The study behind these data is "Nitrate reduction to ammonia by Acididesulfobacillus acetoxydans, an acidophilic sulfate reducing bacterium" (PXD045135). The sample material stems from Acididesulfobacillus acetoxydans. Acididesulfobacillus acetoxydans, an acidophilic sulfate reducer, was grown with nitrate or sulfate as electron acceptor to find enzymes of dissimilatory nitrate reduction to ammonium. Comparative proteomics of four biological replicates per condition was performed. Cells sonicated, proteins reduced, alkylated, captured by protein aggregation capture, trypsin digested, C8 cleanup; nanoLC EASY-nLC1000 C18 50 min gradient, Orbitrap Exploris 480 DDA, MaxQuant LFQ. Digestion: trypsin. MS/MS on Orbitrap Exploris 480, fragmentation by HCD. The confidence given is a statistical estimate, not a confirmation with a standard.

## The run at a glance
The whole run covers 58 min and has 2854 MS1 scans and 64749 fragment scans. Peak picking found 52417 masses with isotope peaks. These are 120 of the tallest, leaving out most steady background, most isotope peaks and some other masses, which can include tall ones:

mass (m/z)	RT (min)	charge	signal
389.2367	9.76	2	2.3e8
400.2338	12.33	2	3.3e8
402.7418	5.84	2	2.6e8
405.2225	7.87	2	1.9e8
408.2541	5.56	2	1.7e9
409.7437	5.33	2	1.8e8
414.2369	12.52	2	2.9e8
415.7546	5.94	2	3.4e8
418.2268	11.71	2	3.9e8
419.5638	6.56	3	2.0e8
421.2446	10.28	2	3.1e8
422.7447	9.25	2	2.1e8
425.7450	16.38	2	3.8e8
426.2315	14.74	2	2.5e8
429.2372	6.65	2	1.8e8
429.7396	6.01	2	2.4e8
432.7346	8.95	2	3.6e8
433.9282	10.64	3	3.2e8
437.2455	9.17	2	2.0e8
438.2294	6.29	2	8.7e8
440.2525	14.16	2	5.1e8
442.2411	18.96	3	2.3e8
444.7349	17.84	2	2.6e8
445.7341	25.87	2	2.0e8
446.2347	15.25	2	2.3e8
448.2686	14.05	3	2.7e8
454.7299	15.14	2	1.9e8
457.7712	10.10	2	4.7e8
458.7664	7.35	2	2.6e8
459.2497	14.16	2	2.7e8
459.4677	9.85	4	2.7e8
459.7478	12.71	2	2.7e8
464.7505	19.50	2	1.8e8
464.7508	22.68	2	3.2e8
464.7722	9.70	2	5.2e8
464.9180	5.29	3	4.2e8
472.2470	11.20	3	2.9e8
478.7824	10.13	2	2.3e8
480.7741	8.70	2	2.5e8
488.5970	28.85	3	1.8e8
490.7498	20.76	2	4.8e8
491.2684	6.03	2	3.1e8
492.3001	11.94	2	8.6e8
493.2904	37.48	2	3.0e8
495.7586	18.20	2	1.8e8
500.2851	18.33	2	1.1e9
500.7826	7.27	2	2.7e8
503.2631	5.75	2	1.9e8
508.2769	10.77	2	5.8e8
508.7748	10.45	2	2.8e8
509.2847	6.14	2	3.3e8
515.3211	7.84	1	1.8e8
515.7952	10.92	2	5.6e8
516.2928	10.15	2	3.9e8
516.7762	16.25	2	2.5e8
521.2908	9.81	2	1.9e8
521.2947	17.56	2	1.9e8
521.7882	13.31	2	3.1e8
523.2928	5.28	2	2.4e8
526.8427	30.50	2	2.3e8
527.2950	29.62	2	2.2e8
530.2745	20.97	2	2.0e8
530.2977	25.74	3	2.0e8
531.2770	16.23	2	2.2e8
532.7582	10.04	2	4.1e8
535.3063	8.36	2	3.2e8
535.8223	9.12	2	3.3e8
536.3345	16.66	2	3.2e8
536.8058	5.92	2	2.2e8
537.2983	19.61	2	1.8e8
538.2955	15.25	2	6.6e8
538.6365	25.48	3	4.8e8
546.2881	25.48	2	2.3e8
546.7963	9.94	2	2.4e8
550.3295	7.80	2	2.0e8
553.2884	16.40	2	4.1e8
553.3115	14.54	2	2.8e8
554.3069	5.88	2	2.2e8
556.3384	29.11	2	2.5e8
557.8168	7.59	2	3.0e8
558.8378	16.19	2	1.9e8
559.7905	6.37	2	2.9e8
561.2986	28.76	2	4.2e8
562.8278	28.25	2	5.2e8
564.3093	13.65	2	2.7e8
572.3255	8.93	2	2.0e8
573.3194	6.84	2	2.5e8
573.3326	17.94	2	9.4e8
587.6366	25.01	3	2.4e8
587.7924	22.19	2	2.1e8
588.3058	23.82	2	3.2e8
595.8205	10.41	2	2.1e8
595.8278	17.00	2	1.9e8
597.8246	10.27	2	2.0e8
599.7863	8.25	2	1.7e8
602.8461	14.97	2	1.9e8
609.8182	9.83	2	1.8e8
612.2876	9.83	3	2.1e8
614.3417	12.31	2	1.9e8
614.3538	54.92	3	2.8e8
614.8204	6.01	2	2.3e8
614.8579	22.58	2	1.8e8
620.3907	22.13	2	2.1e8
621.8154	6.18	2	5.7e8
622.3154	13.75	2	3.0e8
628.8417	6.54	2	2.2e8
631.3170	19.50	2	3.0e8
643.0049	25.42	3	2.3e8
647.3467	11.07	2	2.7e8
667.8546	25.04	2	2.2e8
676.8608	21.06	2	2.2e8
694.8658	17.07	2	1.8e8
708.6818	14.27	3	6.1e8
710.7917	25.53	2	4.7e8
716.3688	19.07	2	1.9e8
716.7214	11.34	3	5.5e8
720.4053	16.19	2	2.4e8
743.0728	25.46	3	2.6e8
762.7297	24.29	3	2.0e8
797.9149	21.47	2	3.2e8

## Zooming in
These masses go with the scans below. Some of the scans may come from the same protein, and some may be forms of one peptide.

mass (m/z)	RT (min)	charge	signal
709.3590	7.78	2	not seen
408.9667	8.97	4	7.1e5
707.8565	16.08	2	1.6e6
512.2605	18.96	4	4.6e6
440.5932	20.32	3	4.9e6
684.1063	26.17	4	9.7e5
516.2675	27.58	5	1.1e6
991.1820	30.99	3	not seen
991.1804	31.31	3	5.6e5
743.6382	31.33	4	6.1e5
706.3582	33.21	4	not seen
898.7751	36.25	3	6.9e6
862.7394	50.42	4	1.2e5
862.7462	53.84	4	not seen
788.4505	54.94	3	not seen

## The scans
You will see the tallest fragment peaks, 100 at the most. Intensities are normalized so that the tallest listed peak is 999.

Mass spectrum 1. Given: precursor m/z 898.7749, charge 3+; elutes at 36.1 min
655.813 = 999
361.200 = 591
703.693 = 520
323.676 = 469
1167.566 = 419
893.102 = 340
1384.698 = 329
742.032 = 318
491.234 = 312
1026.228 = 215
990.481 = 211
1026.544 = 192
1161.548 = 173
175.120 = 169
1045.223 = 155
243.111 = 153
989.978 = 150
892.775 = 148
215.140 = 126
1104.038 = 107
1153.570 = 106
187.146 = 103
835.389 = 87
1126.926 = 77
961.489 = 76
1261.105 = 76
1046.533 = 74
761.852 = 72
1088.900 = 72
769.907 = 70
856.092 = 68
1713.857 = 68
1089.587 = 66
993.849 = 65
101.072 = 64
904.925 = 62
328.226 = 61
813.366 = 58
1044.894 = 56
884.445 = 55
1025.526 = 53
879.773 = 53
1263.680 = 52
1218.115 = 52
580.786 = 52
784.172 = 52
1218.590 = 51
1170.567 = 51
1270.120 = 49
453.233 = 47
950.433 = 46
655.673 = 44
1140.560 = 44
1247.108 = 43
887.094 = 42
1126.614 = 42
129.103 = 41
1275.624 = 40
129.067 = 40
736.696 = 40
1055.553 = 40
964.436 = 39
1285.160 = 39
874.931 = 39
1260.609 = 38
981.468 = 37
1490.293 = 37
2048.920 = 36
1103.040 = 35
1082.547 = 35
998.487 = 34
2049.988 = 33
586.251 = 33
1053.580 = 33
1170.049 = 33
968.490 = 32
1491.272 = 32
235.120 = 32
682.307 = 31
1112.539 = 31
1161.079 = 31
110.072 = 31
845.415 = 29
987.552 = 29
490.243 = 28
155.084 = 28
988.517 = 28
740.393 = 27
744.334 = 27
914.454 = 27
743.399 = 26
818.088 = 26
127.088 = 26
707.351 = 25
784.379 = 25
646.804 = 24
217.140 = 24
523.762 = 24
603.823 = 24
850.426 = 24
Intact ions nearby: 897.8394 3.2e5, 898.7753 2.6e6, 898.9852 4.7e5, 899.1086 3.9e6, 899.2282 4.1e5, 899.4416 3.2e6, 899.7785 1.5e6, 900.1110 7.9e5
Identified fragments: 101.072 -> a2+ | 129.067 -> b2+ | 175.120 -> y1+ | 243.111 -> b3+ | 323.676 -> y4++ | 361.200 -> y2+ | 490.243 -> y3+ | 491.234 -> y7++ | 586.251 -> b6+ | 646.804 -> y10-H2O++ | 655.813 -> y10++ | 682.307 -> b7-NH3+ | 740.393 -> b14-H2O++ | 744.334 -> y5-NH3+ | 761.852 -> y12++ | 835.389 -> y13++ | 856.092 -> y21+++ | 892.775 -> precursor-H2O+++ | 893.102 -> precursor-NH3+++ | 904.925 -> y14-NH3++ | 964.436 -> y7-NH3+ | 981.468 -> y7+ | 989.978 -> y16-NH3++ | 990.481 -> y16-NH3++ isotope | 998.487 -> y16++ | 1046.533 -> y17-NH3++ | 1103.040 -> b20++ | 1104.038 -> y18-NH3++ | 1112.539 -> y18++ | 1161.548 -> y19-NH3++ | 1167.566 -> b21++ | 1170.049 -> y19++ | 1260.609 -> b22++ | 1261.105 -> b22++ isotope | 1384.698 -> b13+ | 1713.857 -> b16+
Peptide call: GANLDDLGLRFPDLSEGYDREWR (prob. 0.99)

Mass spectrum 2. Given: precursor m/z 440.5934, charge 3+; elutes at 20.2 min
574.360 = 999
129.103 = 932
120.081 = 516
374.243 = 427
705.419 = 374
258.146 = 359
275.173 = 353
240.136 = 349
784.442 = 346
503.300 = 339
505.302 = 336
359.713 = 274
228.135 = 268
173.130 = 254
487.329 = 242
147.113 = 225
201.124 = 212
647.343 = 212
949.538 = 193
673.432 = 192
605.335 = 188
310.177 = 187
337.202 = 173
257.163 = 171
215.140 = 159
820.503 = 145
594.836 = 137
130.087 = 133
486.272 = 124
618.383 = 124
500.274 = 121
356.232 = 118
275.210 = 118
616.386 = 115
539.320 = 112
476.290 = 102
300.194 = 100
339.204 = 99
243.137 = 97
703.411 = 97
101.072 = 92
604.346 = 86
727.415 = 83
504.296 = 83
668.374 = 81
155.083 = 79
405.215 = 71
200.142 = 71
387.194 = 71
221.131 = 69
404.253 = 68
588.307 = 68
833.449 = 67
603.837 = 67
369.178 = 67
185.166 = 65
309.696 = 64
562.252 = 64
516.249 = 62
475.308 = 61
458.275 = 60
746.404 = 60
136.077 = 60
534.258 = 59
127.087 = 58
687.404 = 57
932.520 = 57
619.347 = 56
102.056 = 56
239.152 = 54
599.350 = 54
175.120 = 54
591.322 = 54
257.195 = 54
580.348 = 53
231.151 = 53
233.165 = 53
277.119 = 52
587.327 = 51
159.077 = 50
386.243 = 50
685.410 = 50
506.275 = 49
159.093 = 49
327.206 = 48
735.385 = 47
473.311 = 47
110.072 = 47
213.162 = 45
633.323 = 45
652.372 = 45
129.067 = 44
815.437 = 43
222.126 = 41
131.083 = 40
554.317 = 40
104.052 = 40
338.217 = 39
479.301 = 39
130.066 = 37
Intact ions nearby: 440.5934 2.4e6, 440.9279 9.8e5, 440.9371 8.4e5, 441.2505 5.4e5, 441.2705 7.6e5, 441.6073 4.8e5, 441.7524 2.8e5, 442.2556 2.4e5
Identified fragments: 101.072 -> imm(Q) | 102.056 -> imm(E) | 120.081 -> imm(F) | 129.103 -> y1-H2O+ | 130.087 -> y1-NH3+ | 147.113 -> y1+ | 215.140 -> a2+ | 243.137 -> b2+ | 257.163 -> y2-H2O+ | 258.146 -> y2-NH3+ | 275.173 -> y2+ | 300.194 -> internal VSL | 374.243 -> y3+ | 405.215 -> internal KEF | 487.329 -> y4+ | 500.274 -> b4+ | 534.258 -> internal EKEF | 539.320 -> y9++ | 574.360 -> y5+ | 587.327 -> b10++ | 594.836 -> y10-H2O++ | 603.837 -> y10++ | 619.347 -> a5+ | 647.343 -> b5+ | 673.432 -> y6+ | 746.404 -> b6+ | 815.437 -> b7-H2O+ | 820.503 -> y7+ | 833.449 -> b7+ | 932.520 -> y8-NH3+ | 949.538 -> y8+
Peptide call: IEKEFVSLVQK (prob. 0.99)
Apparently also in the isolation window: KNIFISLTEKK [z=3] - 275.210 -> y2+ | 356.232 -> b3+ | 404.253 -> y3+ | 503.300 -> b4+ | 505.302 -> y4+ | 616.386 -> b5+ | 618.383 -> y5+ | 705.419 -> y6+

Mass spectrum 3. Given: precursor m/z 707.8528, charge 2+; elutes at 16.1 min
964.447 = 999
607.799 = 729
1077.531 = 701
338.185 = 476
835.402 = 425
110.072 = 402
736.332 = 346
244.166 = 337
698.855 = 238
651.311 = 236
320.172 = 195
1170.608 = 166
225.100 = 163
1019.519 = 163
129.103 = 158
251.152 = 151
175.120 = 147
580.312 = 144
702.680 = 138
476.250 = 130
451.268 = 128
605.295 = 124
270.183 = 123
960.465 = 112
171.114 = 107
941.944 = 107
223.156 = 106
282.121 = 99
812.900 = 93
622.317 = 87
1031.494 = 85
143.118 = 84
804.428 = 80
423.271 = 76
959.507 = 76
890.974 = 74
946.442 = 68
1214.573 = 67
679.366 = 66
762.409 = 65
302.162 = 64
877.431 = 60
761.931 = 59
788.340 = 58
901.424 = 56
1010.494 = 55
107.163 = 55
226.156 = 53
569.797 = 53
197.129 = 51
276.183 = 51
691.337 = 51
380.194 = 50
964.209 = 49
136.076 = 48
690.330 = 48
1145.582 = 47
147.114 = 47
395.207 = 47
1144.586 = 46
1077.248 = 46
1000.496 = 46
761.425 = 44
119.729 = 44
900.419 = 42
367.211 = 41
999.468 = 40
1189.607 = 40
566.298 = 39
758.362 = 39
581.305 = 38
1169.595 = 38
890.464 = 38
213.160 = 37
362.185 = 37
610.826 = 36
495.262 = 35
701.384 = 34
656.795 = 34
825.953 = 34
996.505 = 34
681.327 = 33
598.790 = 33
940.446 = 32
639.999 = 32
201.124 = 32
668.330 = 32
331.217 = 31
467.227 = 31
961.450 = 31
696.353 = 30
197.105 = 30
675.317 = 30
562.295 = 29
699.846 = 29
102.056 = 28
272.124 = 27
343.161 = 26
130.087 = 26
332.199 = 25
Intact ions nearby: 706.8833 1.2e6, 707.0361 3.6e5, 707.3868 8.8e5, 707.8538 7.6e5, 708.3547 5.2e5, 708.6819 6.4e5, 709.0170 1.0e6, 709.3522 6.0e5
Identified fragments: 102.056 -> imm(E) | 110.072 -> imm(H) | 175.120 -> y1+ | 197.105 -> internal SH-CO | 201.124 -> b2+ | 223.156 -> internal HL-CO | 225.100 -> internal SH | 251.152 -> internal HL | 320.172 -> b3-H2O+ | 338.185 -> b3+ | 362.185 -> internal HLE-H2O | 380.194 -> internal HLE | 423.271 -> a4+ | 451.268 -> b4+ | 467.227 -> internal SHLE | 476.250 -> y4+ | 562.295 -> b5-H2O+ | 580.312 -> b5+ | 598.790 -> y10-H2O++ | 605.295 -> y5+ | 607.799 -> y10++ | 651.311 -> y11++ | 698.855 -> precursor-H2O++ | 736.332 -> y6+ | 835.402 -> y7+ | 946.442 -> y8-H2O+ | 964.447 -> y8+ | 1077.531 -> y9+
Peptide call: LSHLEVMETAER (prob. 0.90)

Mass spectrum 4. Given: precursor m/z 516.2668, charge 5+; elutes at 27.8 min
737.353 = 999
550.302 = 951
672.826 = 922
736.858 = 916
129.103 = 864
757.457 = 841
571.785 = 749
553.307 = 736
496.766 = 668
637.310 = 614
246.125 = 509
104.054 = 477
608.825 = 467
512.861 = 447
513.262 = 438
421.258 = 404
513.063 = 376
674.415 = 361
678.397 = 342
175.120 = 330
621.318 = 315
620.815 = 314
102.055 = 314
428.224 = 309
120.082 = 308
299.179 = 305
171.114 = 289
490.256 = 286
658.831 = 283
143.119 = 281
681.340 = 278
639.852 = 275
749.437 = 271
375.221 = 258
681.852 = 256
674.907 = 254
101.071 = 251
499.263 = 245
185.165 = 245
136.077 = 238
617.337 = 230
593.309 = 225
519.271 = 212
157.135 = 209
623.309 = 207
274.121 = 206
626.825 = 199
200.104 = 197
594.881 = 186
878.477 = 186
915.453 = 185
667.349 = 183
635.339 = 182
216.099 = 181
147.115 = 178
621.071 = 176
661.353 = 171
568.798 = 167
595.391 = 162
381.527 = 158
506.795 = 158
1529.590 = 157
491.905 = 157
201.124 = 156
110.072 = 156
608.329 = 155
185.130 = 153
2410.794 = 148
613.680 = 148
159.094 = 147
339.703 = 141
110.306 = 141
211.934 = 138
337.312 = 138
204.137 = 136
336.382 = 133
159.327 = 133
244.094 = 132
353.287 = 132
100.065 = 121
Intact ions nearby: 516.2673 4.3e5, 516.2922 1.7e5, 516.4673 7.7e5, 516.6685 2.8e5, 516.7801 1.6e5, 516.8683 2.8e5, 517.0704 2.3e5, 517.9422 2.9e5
Identified fragments: 101.071 -> imm(Q) | 102.055 -> imm(E) | 104.054 -> imm(M) | 120.082 -> imm(F) | 136.077 -> imm(Y) | 175.120 -> y1+ | 200.104 -> internal AQ | 216.099 -> internal NE-CO | 244.094 -> internal NE | 339.703 -> y5++ | 375.221 -> y6++ | 381.527 -> b9+++ | 421.258 -> y3+ | 490.256 -> b8++ | 496.766 -> y8++ | 512.861 -> precursor-NH3^5 | 513.063 -> precursor-NH3^5 isotope | 513.262 -> precursor-NH3^5 2nd isotope | 550.302 -> y4+ | 553.307 -> y9++ | 571.785 -> b9++ | 608.329 -> y10-H2O++ | 608.825 -> y10-NH3++ | 617.337 -> y10++ | 637.310 -> b10++ | 672.826 -> b11++ | 678.397 -> y5+ | 736.858 -> b12++ | 749.437 -> y6+ | 878.477 -> y7+
Peptide call: PIRPDERDYMAQINEAKEFVR (prob. 0.99)

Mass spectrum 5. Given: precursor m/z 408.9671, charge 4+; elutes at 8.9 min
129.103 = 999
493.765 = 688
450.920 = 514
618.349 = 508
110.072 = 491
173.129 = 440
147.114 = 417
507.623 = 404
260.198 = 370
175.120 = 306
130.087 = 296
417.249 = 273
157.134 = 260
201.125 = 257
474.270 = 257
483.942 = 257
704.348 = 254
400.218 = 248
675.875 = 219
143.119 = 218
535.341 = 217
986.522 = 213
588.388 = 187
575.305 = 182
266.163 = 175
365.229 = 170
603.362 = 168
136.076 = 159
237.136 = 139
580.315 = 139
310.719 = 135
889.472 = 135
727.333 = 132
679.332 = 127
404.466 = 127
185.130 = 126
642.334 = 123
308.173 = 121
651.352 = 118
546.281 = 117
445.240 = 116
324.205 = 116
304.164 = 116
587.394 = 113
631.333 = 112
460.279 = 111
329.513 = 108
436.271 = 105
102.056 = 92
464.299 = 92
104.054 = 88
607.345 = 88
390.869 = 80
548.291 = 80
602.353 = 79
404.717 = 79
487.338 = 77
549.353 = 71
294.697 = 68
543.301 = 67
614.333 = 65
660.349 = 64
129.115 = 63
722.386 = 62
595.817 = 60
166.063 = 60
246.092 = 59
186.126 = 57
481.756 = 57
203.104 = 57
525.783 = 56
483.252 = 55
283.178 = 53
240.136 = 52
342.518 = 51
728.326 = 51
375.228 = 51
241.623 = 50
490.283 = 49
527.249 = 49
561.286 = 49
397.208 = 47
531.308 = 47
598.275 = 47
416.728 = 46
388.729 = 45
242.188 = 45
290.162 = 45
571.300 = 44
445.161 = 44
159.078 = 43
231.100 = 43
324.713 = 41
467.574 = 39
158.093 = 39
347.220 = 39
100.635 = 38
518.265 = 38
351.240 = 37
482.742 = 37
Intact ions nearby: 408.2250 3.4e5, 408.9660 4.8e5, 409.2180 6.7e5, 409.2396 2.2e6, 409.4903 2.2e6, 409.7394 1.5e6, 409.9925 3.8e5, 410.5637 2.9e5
Identified fragments: 102.056 -> imm(E) | 110.072 -> imm(H) | 129.115 -> imm(R) | 136.076 -> imm(Y) | 158.093 -> y1-NH3+ | 175.120 -> y1+ | 241.623 -> b4++ | 304.164 -> y2+ | 400.218 -> y3-NH3+ | 404.466 -> precursor-H2O++++ | 404.717 -> precursor-NH3++++ | 417.249 -> y3+ | 481.756 -> y8-NH3++ | 482.742 -> b9-H2O++ | 518.265 -> b10-H2O++ | 525.783 -> y9++ | 580.315 -> y4+ | 651.352 -> y5+ | 722.386 -> y6+
Peptide call: SKEHTAEKAAYLER (prob. 0.99)
Apparently also in the isolation window: LAVHKVPGKEDAELK [z=4] - 147.114 -> y1+ | 185.130 -> b2+ | 260.198 -> y2+ | 460.279 -> y4+ | 549.353 -> b5+ | 575.305 -> y5+ | 704.348 -> y6+ | 889.472 -> y8+ | 986.522 -> y9+

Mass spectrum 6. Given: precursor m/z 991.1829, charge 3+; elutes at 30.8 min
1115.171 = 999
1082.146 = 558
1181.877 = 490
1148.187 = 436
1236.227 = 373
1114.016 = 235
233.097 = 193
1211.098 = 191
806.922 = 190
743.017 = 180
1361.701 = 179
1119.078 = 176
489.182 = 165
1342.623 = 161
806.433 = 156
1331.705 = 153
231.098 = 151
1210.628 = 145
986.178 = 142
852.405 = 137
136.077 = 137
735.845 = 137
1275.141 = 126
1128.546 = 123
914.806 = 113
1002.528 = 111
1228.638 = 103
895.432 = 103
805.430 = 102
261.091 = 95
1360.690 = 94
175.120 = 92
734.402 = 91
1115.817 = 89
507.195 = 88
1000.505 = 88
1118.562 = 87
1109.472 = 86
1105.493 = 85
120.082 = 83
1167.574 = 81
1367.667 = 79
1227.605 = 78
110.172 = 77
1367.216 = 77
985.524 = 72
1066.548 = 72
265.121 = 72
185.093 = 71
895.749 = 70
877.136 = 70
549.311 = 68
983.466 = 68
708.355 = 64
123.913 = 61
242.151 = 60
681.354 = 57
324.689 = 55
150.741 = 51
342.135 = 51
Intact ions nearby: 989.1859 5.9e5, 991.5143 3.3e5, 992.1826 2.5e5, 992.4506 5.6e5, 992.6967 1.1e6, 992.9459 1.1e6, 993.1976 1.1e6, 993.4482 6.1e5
Identified fragments: 120.082 -> imm(F) | 136.077 -> imm(Y) | 175.120 -> y1+ | 231.098 -> b2+ | 549.311 -> y5+ | 708.355 -> y14++ | 734.402 -> y7+ | 805.430 -> y8+ | 1002.528 -> b8+ | 1128.546 -> y11+ | 1227.605 -> y12+ | 1360.690 -> b11+ | 1361.701 -> b25-H2O++
Peptide call: TEIPYREIPNFPVSTVEGHAGQAVFGR (prob. 0.90)

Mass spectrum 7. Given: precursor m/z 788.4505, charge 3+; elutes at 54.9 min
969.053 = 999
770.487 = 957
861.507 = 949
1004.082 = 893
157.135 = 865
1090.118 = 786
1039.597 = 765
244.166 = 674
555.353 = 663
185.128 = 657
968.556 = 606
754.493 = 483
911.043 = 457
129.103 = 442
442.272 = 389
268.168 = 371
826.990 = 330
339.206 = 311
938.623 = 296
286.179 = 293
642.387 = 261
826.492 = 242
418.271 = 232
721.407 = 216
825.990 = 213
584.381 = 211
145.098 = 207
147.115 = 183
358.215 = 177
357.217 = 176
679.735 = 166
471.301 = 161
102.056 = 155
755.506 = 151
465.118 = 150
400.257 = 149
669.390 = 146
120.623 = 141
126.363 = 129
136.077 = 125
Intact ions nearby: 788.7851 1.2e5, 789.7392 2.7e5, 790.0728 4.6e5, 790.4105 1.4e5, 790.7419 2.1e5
Identified fragments: 102.056 -> imm(E) | 129.103 -> y1-H2O+ | 147.115 -> y1+ | 157.135 -> a2+ | 185.128 -> b2+ | 244.166 -> y2+ | 268.168 -> b3-H2O+ | 286.179 -> b3+ | 339.206 -> b4-H2O+ | 357.217 -> b4+ | 358.215 -> y3+ | 471.301 -> y4+ | 584.381 -> y5+ | 754.493 -> y7+ | 825.990 -> y15++ | 826.492 -> y15++ isotope | 826.990 -> y15++ 2nd isotope | 861.507 -> y16++ | 911.043 -> y17++ | 938.623 -> y9+ | 968.556 -> y18++ | 969.053 -> y18++ isotope | 1004.082 -> y19++ | 1039.597 -> y20++ | 1090.118 -> y21++
Peptide call: ALTAADVAVNRVEDALGLLLNPK (prob. 0.99)

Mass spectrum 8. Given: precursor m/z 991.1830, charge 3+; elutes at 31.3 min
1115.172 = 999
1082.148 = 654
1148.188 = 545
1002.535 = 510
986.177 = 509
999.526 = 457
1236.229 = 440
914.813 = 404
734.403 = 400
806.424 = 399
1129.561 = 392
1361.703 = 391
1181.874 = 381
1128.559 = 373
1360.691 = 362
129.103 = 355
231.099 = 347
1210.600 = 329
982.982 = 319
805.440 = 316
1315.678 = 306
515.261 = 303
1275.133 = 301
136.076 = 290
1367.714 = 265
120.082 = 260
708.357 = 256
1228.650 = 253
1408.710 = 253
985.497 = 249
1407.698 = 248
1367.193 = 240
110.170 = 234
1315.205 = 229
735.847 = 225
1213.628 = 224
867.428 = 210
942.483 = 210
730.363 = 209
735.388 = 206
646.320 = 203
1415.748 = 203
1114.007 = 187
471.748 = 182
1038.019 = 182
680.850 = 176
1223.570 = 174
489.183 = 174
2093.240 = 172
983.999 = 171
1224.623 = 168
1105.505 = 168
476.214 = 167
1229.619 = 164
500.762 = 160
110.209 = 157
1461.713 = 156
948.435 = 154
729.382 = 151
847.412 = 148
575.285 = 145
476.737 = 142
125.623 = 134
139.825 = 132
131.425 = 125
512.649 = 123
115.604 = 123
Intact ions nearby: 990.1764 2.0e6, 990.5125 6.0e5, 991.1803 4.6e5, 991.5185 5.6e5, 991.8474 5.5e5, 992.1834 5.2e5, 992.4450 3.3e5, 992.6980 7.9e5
The same precursor as scan 6. Recurring here: scan 6's b2+, b8+, b11+, y7+, y8+, y11+ and y14++.
Identified fragments: 120.082 -> imm(F) | 136.076 -> imm(Y) | 231.099 -> b2+ | 471.748 -> y9++ | 680.850 -> b11++ | 708.357 -> y14++ | 729.382 -> b12++ | 734.403 -> y7+ | 805.440 -> y8+ | 806.424 -> y16++ | 942.483 -> y9+ | 985.497 -> y19++ | 999.526 -> y10+ | 1002.535 -> b8+ | 1128.559 -> y11+ | 1129.561 -> y11+ isotope | 1210.600 -> y12-NH3+ | 1213.628 -> b10+ | 1360.691 -> b11+ | 1361.703 -> b25-H2O++
Peptide call: TEIPYREIPNFPVSTVEGHAGQAVFGR (prob. 0.90)

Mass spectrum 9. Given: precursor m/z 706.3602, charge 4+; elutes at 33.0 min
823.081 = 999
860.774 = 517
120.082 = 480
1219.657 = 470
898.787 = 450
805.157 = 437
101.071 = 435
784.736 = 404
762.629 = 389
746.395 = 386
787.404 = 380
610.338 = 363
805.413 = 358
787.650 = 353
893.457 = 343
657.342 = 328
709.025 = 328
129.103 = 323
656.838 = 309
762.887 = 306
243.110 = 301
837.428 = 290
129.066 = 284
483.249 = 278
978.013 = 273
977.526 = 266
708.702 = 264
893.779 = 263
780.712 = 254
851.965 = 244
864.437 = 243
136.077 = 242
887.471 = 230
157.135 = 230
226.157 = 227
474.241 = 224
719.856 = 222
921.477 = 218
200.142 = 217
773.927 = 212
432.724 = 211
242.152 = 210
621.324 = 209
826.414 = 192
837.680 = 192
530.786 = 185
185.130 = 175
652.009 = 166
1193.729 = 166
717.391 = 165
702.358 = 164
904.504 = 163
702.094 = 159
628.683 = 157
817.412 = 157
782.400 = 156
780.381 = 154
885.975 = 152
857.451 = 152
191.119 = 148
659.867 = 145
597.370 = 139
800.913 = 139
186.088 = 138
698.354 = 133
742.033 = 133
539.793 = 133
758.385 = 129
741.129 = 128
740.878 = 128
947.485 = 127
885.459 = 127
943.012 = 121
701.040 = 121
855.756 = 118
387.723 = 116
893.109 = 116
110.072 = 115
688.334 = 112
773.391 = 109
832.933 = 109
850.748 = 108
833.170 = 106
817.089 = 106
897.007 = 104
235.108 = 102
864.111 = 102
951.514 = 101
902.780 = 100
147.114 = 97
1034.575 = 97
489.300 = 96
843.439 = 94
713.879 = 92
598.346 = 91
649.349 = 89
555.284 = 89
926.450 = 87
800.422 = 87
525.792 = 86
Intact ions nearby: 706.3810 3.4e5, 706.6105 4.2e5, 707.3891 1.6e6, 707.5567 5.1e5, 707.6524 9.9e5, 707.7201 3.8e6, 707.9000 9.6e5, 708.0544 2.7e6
Compared with scan 1, the neutral mass is about 128.11 Da heavier. Recurring here: scan 1's b2+ and b3+. Shifted by that mass, divided by the ion's charge: scan 1's y2+ to 489.300 (y3+ here), y4++ to 387.723 (y5++ here), y7++ to 555.284 (y8++ here), y10++ to 719.856 (y11++ here), y21+++ to 898.787 (y22+++ here).
Identified fragments: 101.071 -> a2+ | 120.082 -> imm(F) | 129.066 -> b2+ | 129.103 -> y1-H2O+ | 136.077 -> imm(Y) | 147.114 -> y1+ | 243.110 -> b3+ | 387.723 -> y5++ | 489.300 -> y3+ | 555.284 -> y8++ | 702.094 -> precursor-NH3++++ | 708.702 -> y17+++ | 719.856 -> y11++ | 740.878 -> b14-NH3++ | 746.395 -> y18+++ | 784.736 -> y19+++ | 823.081 -> y20+++ | 860.774 -> y21+++ | 898.787 -> y22+++
Peptide call: GANLDDLGLRFPDLSEGYDREWRK (prob. 0.85); else another sequence or form (prob. 0.15)

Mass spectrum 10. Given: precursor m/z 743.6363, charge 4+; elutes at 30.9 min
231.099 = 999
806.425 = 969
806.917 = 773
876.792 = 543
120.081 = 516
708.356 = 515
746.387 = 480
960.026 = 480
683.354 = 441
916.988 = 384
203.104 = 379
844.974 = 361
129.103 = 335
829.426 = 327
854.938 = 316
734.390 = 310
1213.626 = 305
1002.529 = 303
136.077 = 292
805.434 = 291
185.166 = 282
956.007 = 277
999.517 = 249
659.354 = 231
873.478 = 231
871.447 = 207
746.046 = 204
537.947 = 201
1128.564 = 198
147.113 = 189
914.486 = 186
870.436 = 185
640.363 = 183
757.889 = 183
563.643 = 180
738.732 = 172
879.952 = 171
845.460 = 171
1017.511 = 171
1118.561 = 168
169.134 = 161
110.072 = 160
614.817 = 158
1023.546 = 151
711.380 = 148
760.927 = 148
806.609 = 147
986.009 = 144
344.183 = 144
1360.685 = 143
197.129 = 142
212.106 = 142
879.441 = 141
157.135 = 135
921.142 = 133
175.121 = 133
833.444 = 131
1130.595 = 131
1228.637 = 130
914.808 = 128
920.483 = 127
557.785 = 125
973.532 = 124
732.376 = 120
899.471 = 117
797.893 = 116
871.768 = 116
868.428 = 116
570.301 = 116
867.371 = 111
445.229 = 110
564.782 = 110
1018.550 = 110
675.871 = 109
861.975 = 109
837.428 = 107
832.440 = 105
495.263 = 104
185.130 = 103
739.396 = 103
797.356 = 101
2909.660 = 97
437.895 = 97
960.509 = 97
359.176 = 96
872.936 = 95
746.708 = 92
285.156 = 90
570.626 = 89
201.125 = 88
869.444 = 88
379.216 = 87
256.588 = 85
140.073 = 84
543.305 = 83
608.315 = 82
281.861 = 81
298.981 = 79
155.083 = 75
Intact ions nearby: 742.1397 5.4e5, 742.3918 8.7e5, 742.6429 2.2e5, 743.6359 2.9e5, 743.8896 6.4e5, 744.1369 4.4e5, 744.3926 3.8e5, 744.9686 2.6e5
Same neutral mass as scan 6, at another charge and at about the same time. The peaks in common include scan 6's b2+, b8+, b11+, y1+, y7+, y8+, y11+ and y14++.
Identified fragments: 110.072 -> imm(H) | 120.081 -> imm(F) | 136.077 -> imm(Y) | 175.121 -> y1+ | 203.104 -> a2+ | 231.099 -> b2+ | 344.183 -> b3+ | 359.176 -> internal PNF | 379.216 -> y3+ | 445.229 -> b7++ | 537.947 -> y16+++ | 564.782 -> y11++ | 659.354 -> internal PYREI | 708.356 -> y14++ | 734.390 -> y7+ | 746.708 -> b20+++ | 757.889 -> y15++ | 797.893 -> y16-NH3++ | 805.434 -> y8+ | 806.425 -> y16++ | 871.447 -> b7-H2O+ | 872.936 -> b15++ | 876.792 -> y24+++ | 879.952 -> y17++ | 914.486 -> y25+++ | 999.517 -> y10+ | 1002.529 -> b8+ | 1128.564 -> y11+ | 1213.626 -> b10+ | 1360.685 -> b11+
Peptide call: TEIPYREIPNFPVSTVEGHAGQAVFGR (prob. 0.99)

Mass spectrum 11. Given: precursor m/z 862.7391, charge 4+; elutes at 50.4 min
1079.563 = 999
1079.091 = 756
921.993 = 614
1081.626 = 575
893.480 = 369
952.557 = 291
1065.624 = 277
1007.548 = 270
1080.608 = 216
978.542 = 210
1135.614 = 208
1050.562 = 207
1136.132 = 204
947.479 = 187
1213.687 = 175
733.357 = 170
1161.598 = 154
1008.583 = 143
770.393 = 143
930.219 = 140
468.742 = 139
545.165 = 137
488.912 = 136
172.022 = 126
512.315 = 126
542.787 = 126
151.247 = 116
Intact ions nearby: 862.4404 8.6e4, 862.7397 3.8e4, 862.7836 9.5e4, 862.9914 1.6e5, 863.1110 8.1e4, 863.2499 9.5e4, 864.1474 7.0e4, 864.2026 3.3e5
Identified fragments: 893.480 -> y15++ | 921.993 -> y16++ | 952.557 -> b9+ | 978.542 -> y17++ | 1050.562 -> y19++ | 1065.624 -> b10+ | 1135.614 -> y21++
Peptide call: KISQVPELGIILGSGLGPLAEVVENRTEIPYR (prob. 0.60); else another sequence or form (prob. 0.40)

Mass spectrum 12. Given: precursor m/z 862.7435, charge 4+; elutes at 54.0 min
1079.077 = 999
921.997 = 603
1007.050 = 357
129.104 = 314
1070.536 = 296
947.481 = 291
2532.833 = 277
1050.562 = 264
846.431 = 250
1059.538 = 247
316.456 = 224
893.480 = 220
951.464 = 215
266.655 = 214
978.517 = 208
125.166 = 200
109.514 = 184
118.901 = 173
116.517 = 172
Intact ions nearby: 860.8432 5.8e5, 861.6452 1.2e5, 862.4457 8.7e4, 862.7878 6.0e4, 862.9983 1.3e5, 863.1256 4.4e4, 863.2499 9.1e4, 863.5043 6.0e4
Identified fragments: 893.480 -> y15++ | 921.997 -> y16++ | 1007.050 -> y18++ | 1050.562 -> y19++ | 1079.077 -> y20++
Peptide call: KISQVPELGIILGSGLGPLAEVVENRTEIPYR (prob. 0.60); else another sequence or form (prob. 0.40)

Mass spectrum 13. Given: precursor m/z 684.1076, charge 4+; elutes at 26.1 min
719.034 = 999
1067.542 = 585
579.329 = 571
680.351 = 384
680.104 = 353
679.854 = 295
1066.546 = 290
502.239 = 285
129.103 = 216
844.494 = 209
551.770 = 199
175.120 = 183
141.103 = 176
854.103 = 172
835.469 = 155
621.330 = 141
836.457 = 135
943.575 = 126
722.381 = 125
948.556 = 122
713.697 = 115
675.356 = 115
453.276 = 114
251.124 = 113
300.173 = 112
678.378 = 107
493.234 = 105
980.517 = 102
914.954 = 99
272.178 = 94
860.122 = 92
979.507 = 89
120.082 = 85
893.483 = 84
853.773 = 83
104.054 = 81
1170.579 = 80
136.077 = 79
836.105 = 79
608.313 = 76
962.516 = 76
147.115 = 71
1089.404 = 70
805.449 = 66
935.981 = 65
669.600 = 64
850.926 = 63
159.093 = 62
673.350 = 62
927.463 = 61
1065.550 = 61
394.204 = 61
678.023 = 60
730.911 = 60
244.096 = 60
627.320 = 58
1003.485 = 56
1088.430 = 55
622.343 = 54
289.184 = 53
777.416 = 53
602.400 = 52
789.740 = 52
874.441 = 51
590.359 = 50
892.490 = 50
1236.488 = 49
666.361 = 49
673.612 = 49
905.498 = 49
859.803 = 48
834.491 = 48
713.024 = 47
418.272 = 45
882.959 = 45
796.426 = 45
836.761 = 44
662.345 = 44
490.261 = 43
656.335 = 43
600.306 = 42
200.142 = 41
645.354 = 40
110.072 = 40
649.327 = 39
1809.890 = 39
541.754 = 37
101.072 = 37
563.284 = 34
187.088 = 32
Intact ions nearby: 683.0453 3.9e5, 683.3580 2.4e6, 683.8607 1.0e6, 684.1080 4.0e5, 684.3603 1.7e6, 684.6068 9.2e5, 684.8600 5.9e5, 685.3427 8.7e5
Relative to scan 4, this peptide measures about 156.10 Da heavier. Recurring here: that scan's b8++ and y1+. Shifted by that mass, divided by the ion's charge: scan 4's y5+ to 834.491 (y6+ here), y6++ to 453.276 (y7++ here).
Identified fragments: 101.072 -> imm(Q) | 104.054 -> imm(M) | 120.082 -> imm(F) | 136.077 -> imm(Y) | 175.120 -> y1+ | 289.184 -> y4++ | 453.276 -> y7++ | 490.261 -> b8++ | 563.284 -> b9-NH3++ | 579.329 -> b5+ | 622.343 -> y10-H2O++ | 679.854 -> precursor-NH3++++ | 680.104 -> precursor-NH3++++ isotope | 680.351 -> precursor-NH3++++ 2nd isotope | 719.034 -> y17+++ | 722.381 -> y12-NH3++ | 730.911 -> y12++ | 789.740 -> y19+++ | 796.426 -> y13++ | 834.491 -> y6+ | 853.773 -> b21+++ | 854.103 -> b21+++ isotope | 914.954 -> b15++ | 979.507 -> b8+ | 980.517 -> b8+ isotope
Peptide call: PIRPDERDYMAQINEAKEFVRR (prob. 0.90)

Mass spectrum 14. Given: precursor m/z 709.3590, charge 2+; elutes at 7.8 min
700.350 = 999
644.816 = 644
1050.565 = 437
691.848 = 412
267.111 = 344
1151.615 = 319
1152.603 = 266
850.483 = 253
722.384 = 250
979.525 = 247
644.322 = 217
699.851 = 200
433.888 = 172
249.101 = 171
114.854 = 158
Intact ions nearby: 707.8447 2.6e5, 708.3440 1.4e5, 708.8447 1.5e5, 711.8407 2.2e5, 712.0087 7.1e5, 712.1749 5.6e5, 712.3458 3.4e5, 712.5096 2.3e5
Identified fragments: 249.101 -> b2-H2O+ | 267.111 -> b2+ | 700.350 -> precursor-H2O++ | 722.384 -> y6+ | 850.483 -> y7+ | 979.525 -> y8+ | 1050.565 -> y9+ | 1151.615 -> y10+
Peptide call: EHTAEKAAYLER (prob. 0.90)

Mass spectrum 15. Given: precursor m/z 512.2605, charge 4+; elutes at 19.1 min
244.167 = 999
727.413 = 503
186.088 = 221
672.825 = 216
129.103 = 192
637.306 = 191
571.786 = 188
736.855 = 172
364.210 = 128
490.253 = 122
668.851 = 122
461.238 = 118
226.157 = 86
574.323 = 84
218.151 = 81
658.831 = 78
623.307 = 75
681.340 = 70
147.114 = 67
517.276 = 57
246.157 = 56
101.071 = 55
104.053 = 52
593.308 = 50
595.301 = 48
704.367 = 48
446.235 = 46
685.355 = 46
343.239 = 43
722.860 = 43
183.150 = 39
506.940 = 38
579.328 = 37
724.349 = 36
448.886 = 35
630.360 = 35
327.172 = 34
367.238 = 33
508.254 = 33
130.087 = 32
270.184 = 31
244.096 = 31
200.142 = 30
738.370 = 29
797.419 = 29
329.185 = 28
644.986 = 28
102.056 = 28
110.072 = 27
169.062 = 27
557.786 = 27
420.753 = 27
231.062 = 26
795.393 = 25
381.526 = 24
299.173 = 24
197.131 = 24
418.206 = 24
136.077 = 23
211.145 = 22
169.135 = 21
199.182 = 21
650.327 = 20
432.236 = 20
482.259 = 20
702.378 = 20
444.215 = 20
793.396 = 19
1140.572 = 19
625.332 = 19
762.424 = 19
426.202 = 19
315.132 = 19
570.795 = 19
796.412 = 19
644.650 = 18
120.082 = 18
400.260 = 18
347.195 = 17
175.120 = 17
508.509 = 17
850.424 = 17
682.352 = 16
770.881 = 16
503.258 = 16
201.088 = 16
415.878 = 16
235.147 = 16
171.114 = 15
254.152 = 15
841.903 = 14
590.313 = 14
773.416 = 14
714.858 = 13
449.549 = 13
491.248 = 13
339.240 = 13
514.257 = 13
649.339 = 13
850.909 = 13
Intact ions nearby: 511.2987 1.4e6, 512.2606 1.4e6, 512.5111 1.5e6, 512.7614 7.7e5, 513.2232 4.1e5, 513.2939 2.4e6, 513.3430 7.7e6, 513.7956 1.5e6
Relative to scan 4, this peptide measures about 531.28 Da lighter. The peaks in common include scan 4's b8++, b9++, b9+++, b10++, b11++ and b12++. Moved by the same mass: that scan's y5+ to 147.114 (y1+ here), y6+ to 218.151 (y2+ here), y7+ to 347.195 (y3+ here).
Identified fragments: 101.071 -> imm(Q) | 102.056 -> imm(E) | 104.053 -> imm(M) | 129.103 -> y1-H2O+ | 130.087 -> y1-NH3+ | 136.077 -> imm(Y) | 147.114 -> y1+ | 175.120 -> b3-H2O++ | 183.150 -> a2+ | 200.142 -> y2-H2O+ | 211.145 -> b2+ | 218.151 -> y2+ | 315.132 -> internal NEA | 327.172 -> b8+++ | 329.185 -> y3-H2O+ | 347.195 -> y3+ | 381.526 -> b9+++ | 444.215 -> y4-NH3+ | 448.886 -> b11+++ | 461.238 -> y4+ | 490.253 -> b8++ | 571.786 -> b9++ | 574.323 -> y5+ | 579.328 -> b5+ | 637.306 -> b10++ | 650.327 -> y16+++ | 672.825 -> b11++ | 685.355 -> y6-NH3+ | 702.378 -> y6+ | 736.855 -> b12++ | 773.416 -> y7+ | 793.396 -> b13++ | 841.903 -> b14-NH3++ | 850.424 -> b14++
Peptide call: PIRPDERDYMAQINEAK (prob. 0.99)

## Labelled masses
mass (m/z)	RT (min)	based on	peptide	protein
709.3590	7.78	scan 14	EHTAEKAAYLER	AhpF (A0A8S0Y1W2)
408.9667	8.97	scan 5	SKEHTAEKAAYLER	AhpF (A0A8S0Y1W2)
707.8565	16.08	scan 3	LSHLEVMETAER	Purine nucleoside phosphorylase (A0A8S0W8U4)
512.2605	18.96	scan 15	PIRPDERDYMAQINEAK	Purine nucleoside phosphorylase (A0A8S0W8U4)
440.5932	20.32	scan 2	IEKEFVSLVQK	Purine nucleoside phosphorylase (A0A8S0W8U4)
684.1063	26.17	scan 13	PIRPDERDYMAQINEAKEFVRR	Purine nucleoside phosphorylase (A0A8S0W8U4)
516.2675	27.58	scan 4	PIRPDERDYMAQINEAKEFVR	Purine nucleoside phosphorylase (A0A8S0W8U4)
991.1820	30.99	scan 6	TEIPYREIPNFPVSTVEGHAGQAVFGR	Purine nucleoside phosphorylase (A0A8S0W8U4)
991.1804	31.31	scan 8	TEIPYREIPNFPVSTVEGHAGQAVFGR	Purine nucleoside phosphorylase (A0A8S0W8U4)
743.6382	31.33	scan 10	TEIPYREIPNFPVSTVEGHAGQAVFGR	Purine nucleoside phosphorylase (A0A8S0W8U4)
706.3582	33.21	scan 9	GANLDDLGLRFPDLSEGYDREWRK	Purine nucleoside phosphorylase (A0A8S0W8U4)
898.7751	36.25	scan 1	GANLDDLGLRFPDLSEGYDREWR	Purine nucleoside phosphorylase (A0A8S0W8U4)
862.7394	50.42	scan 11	KISQVPELGIILGSGLGPLAEVVENRTEIPYR (uncertain)	Purine nucleoside phosphorylase (A0A8S0W8U4), if the peptide is right
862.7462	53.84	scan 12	KISQVPELGIILGSGLGPLAEVVENRTEIPYR (uncertain)	Purine nucleoside phosphorylase (A0A8S0W8U4), if the peptide is right
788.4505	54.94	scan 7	ALTAADVAVNRVEDALGLLLNPK	AhpF (A0A8S0Y1W2)

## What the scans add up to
- Scans 1, 2, 3, 4, 6, 8, 9, 10, 13 and 15: 8 peptides of Purine nucleoside phosphorylase (DEACI_2543, A0A8S0W8U4). These scans cover residues 2-23, 50-76, 150-173 and 252-274 of its 279 residues. Scans 11 and 12 may belong here too.
- Scans 5, 7 and 14: 3 peptides of AhpF (DEACI_0421, A0A8S0Y1W2). These scans cover residues 95-108 and 146-168 of its 176 residues.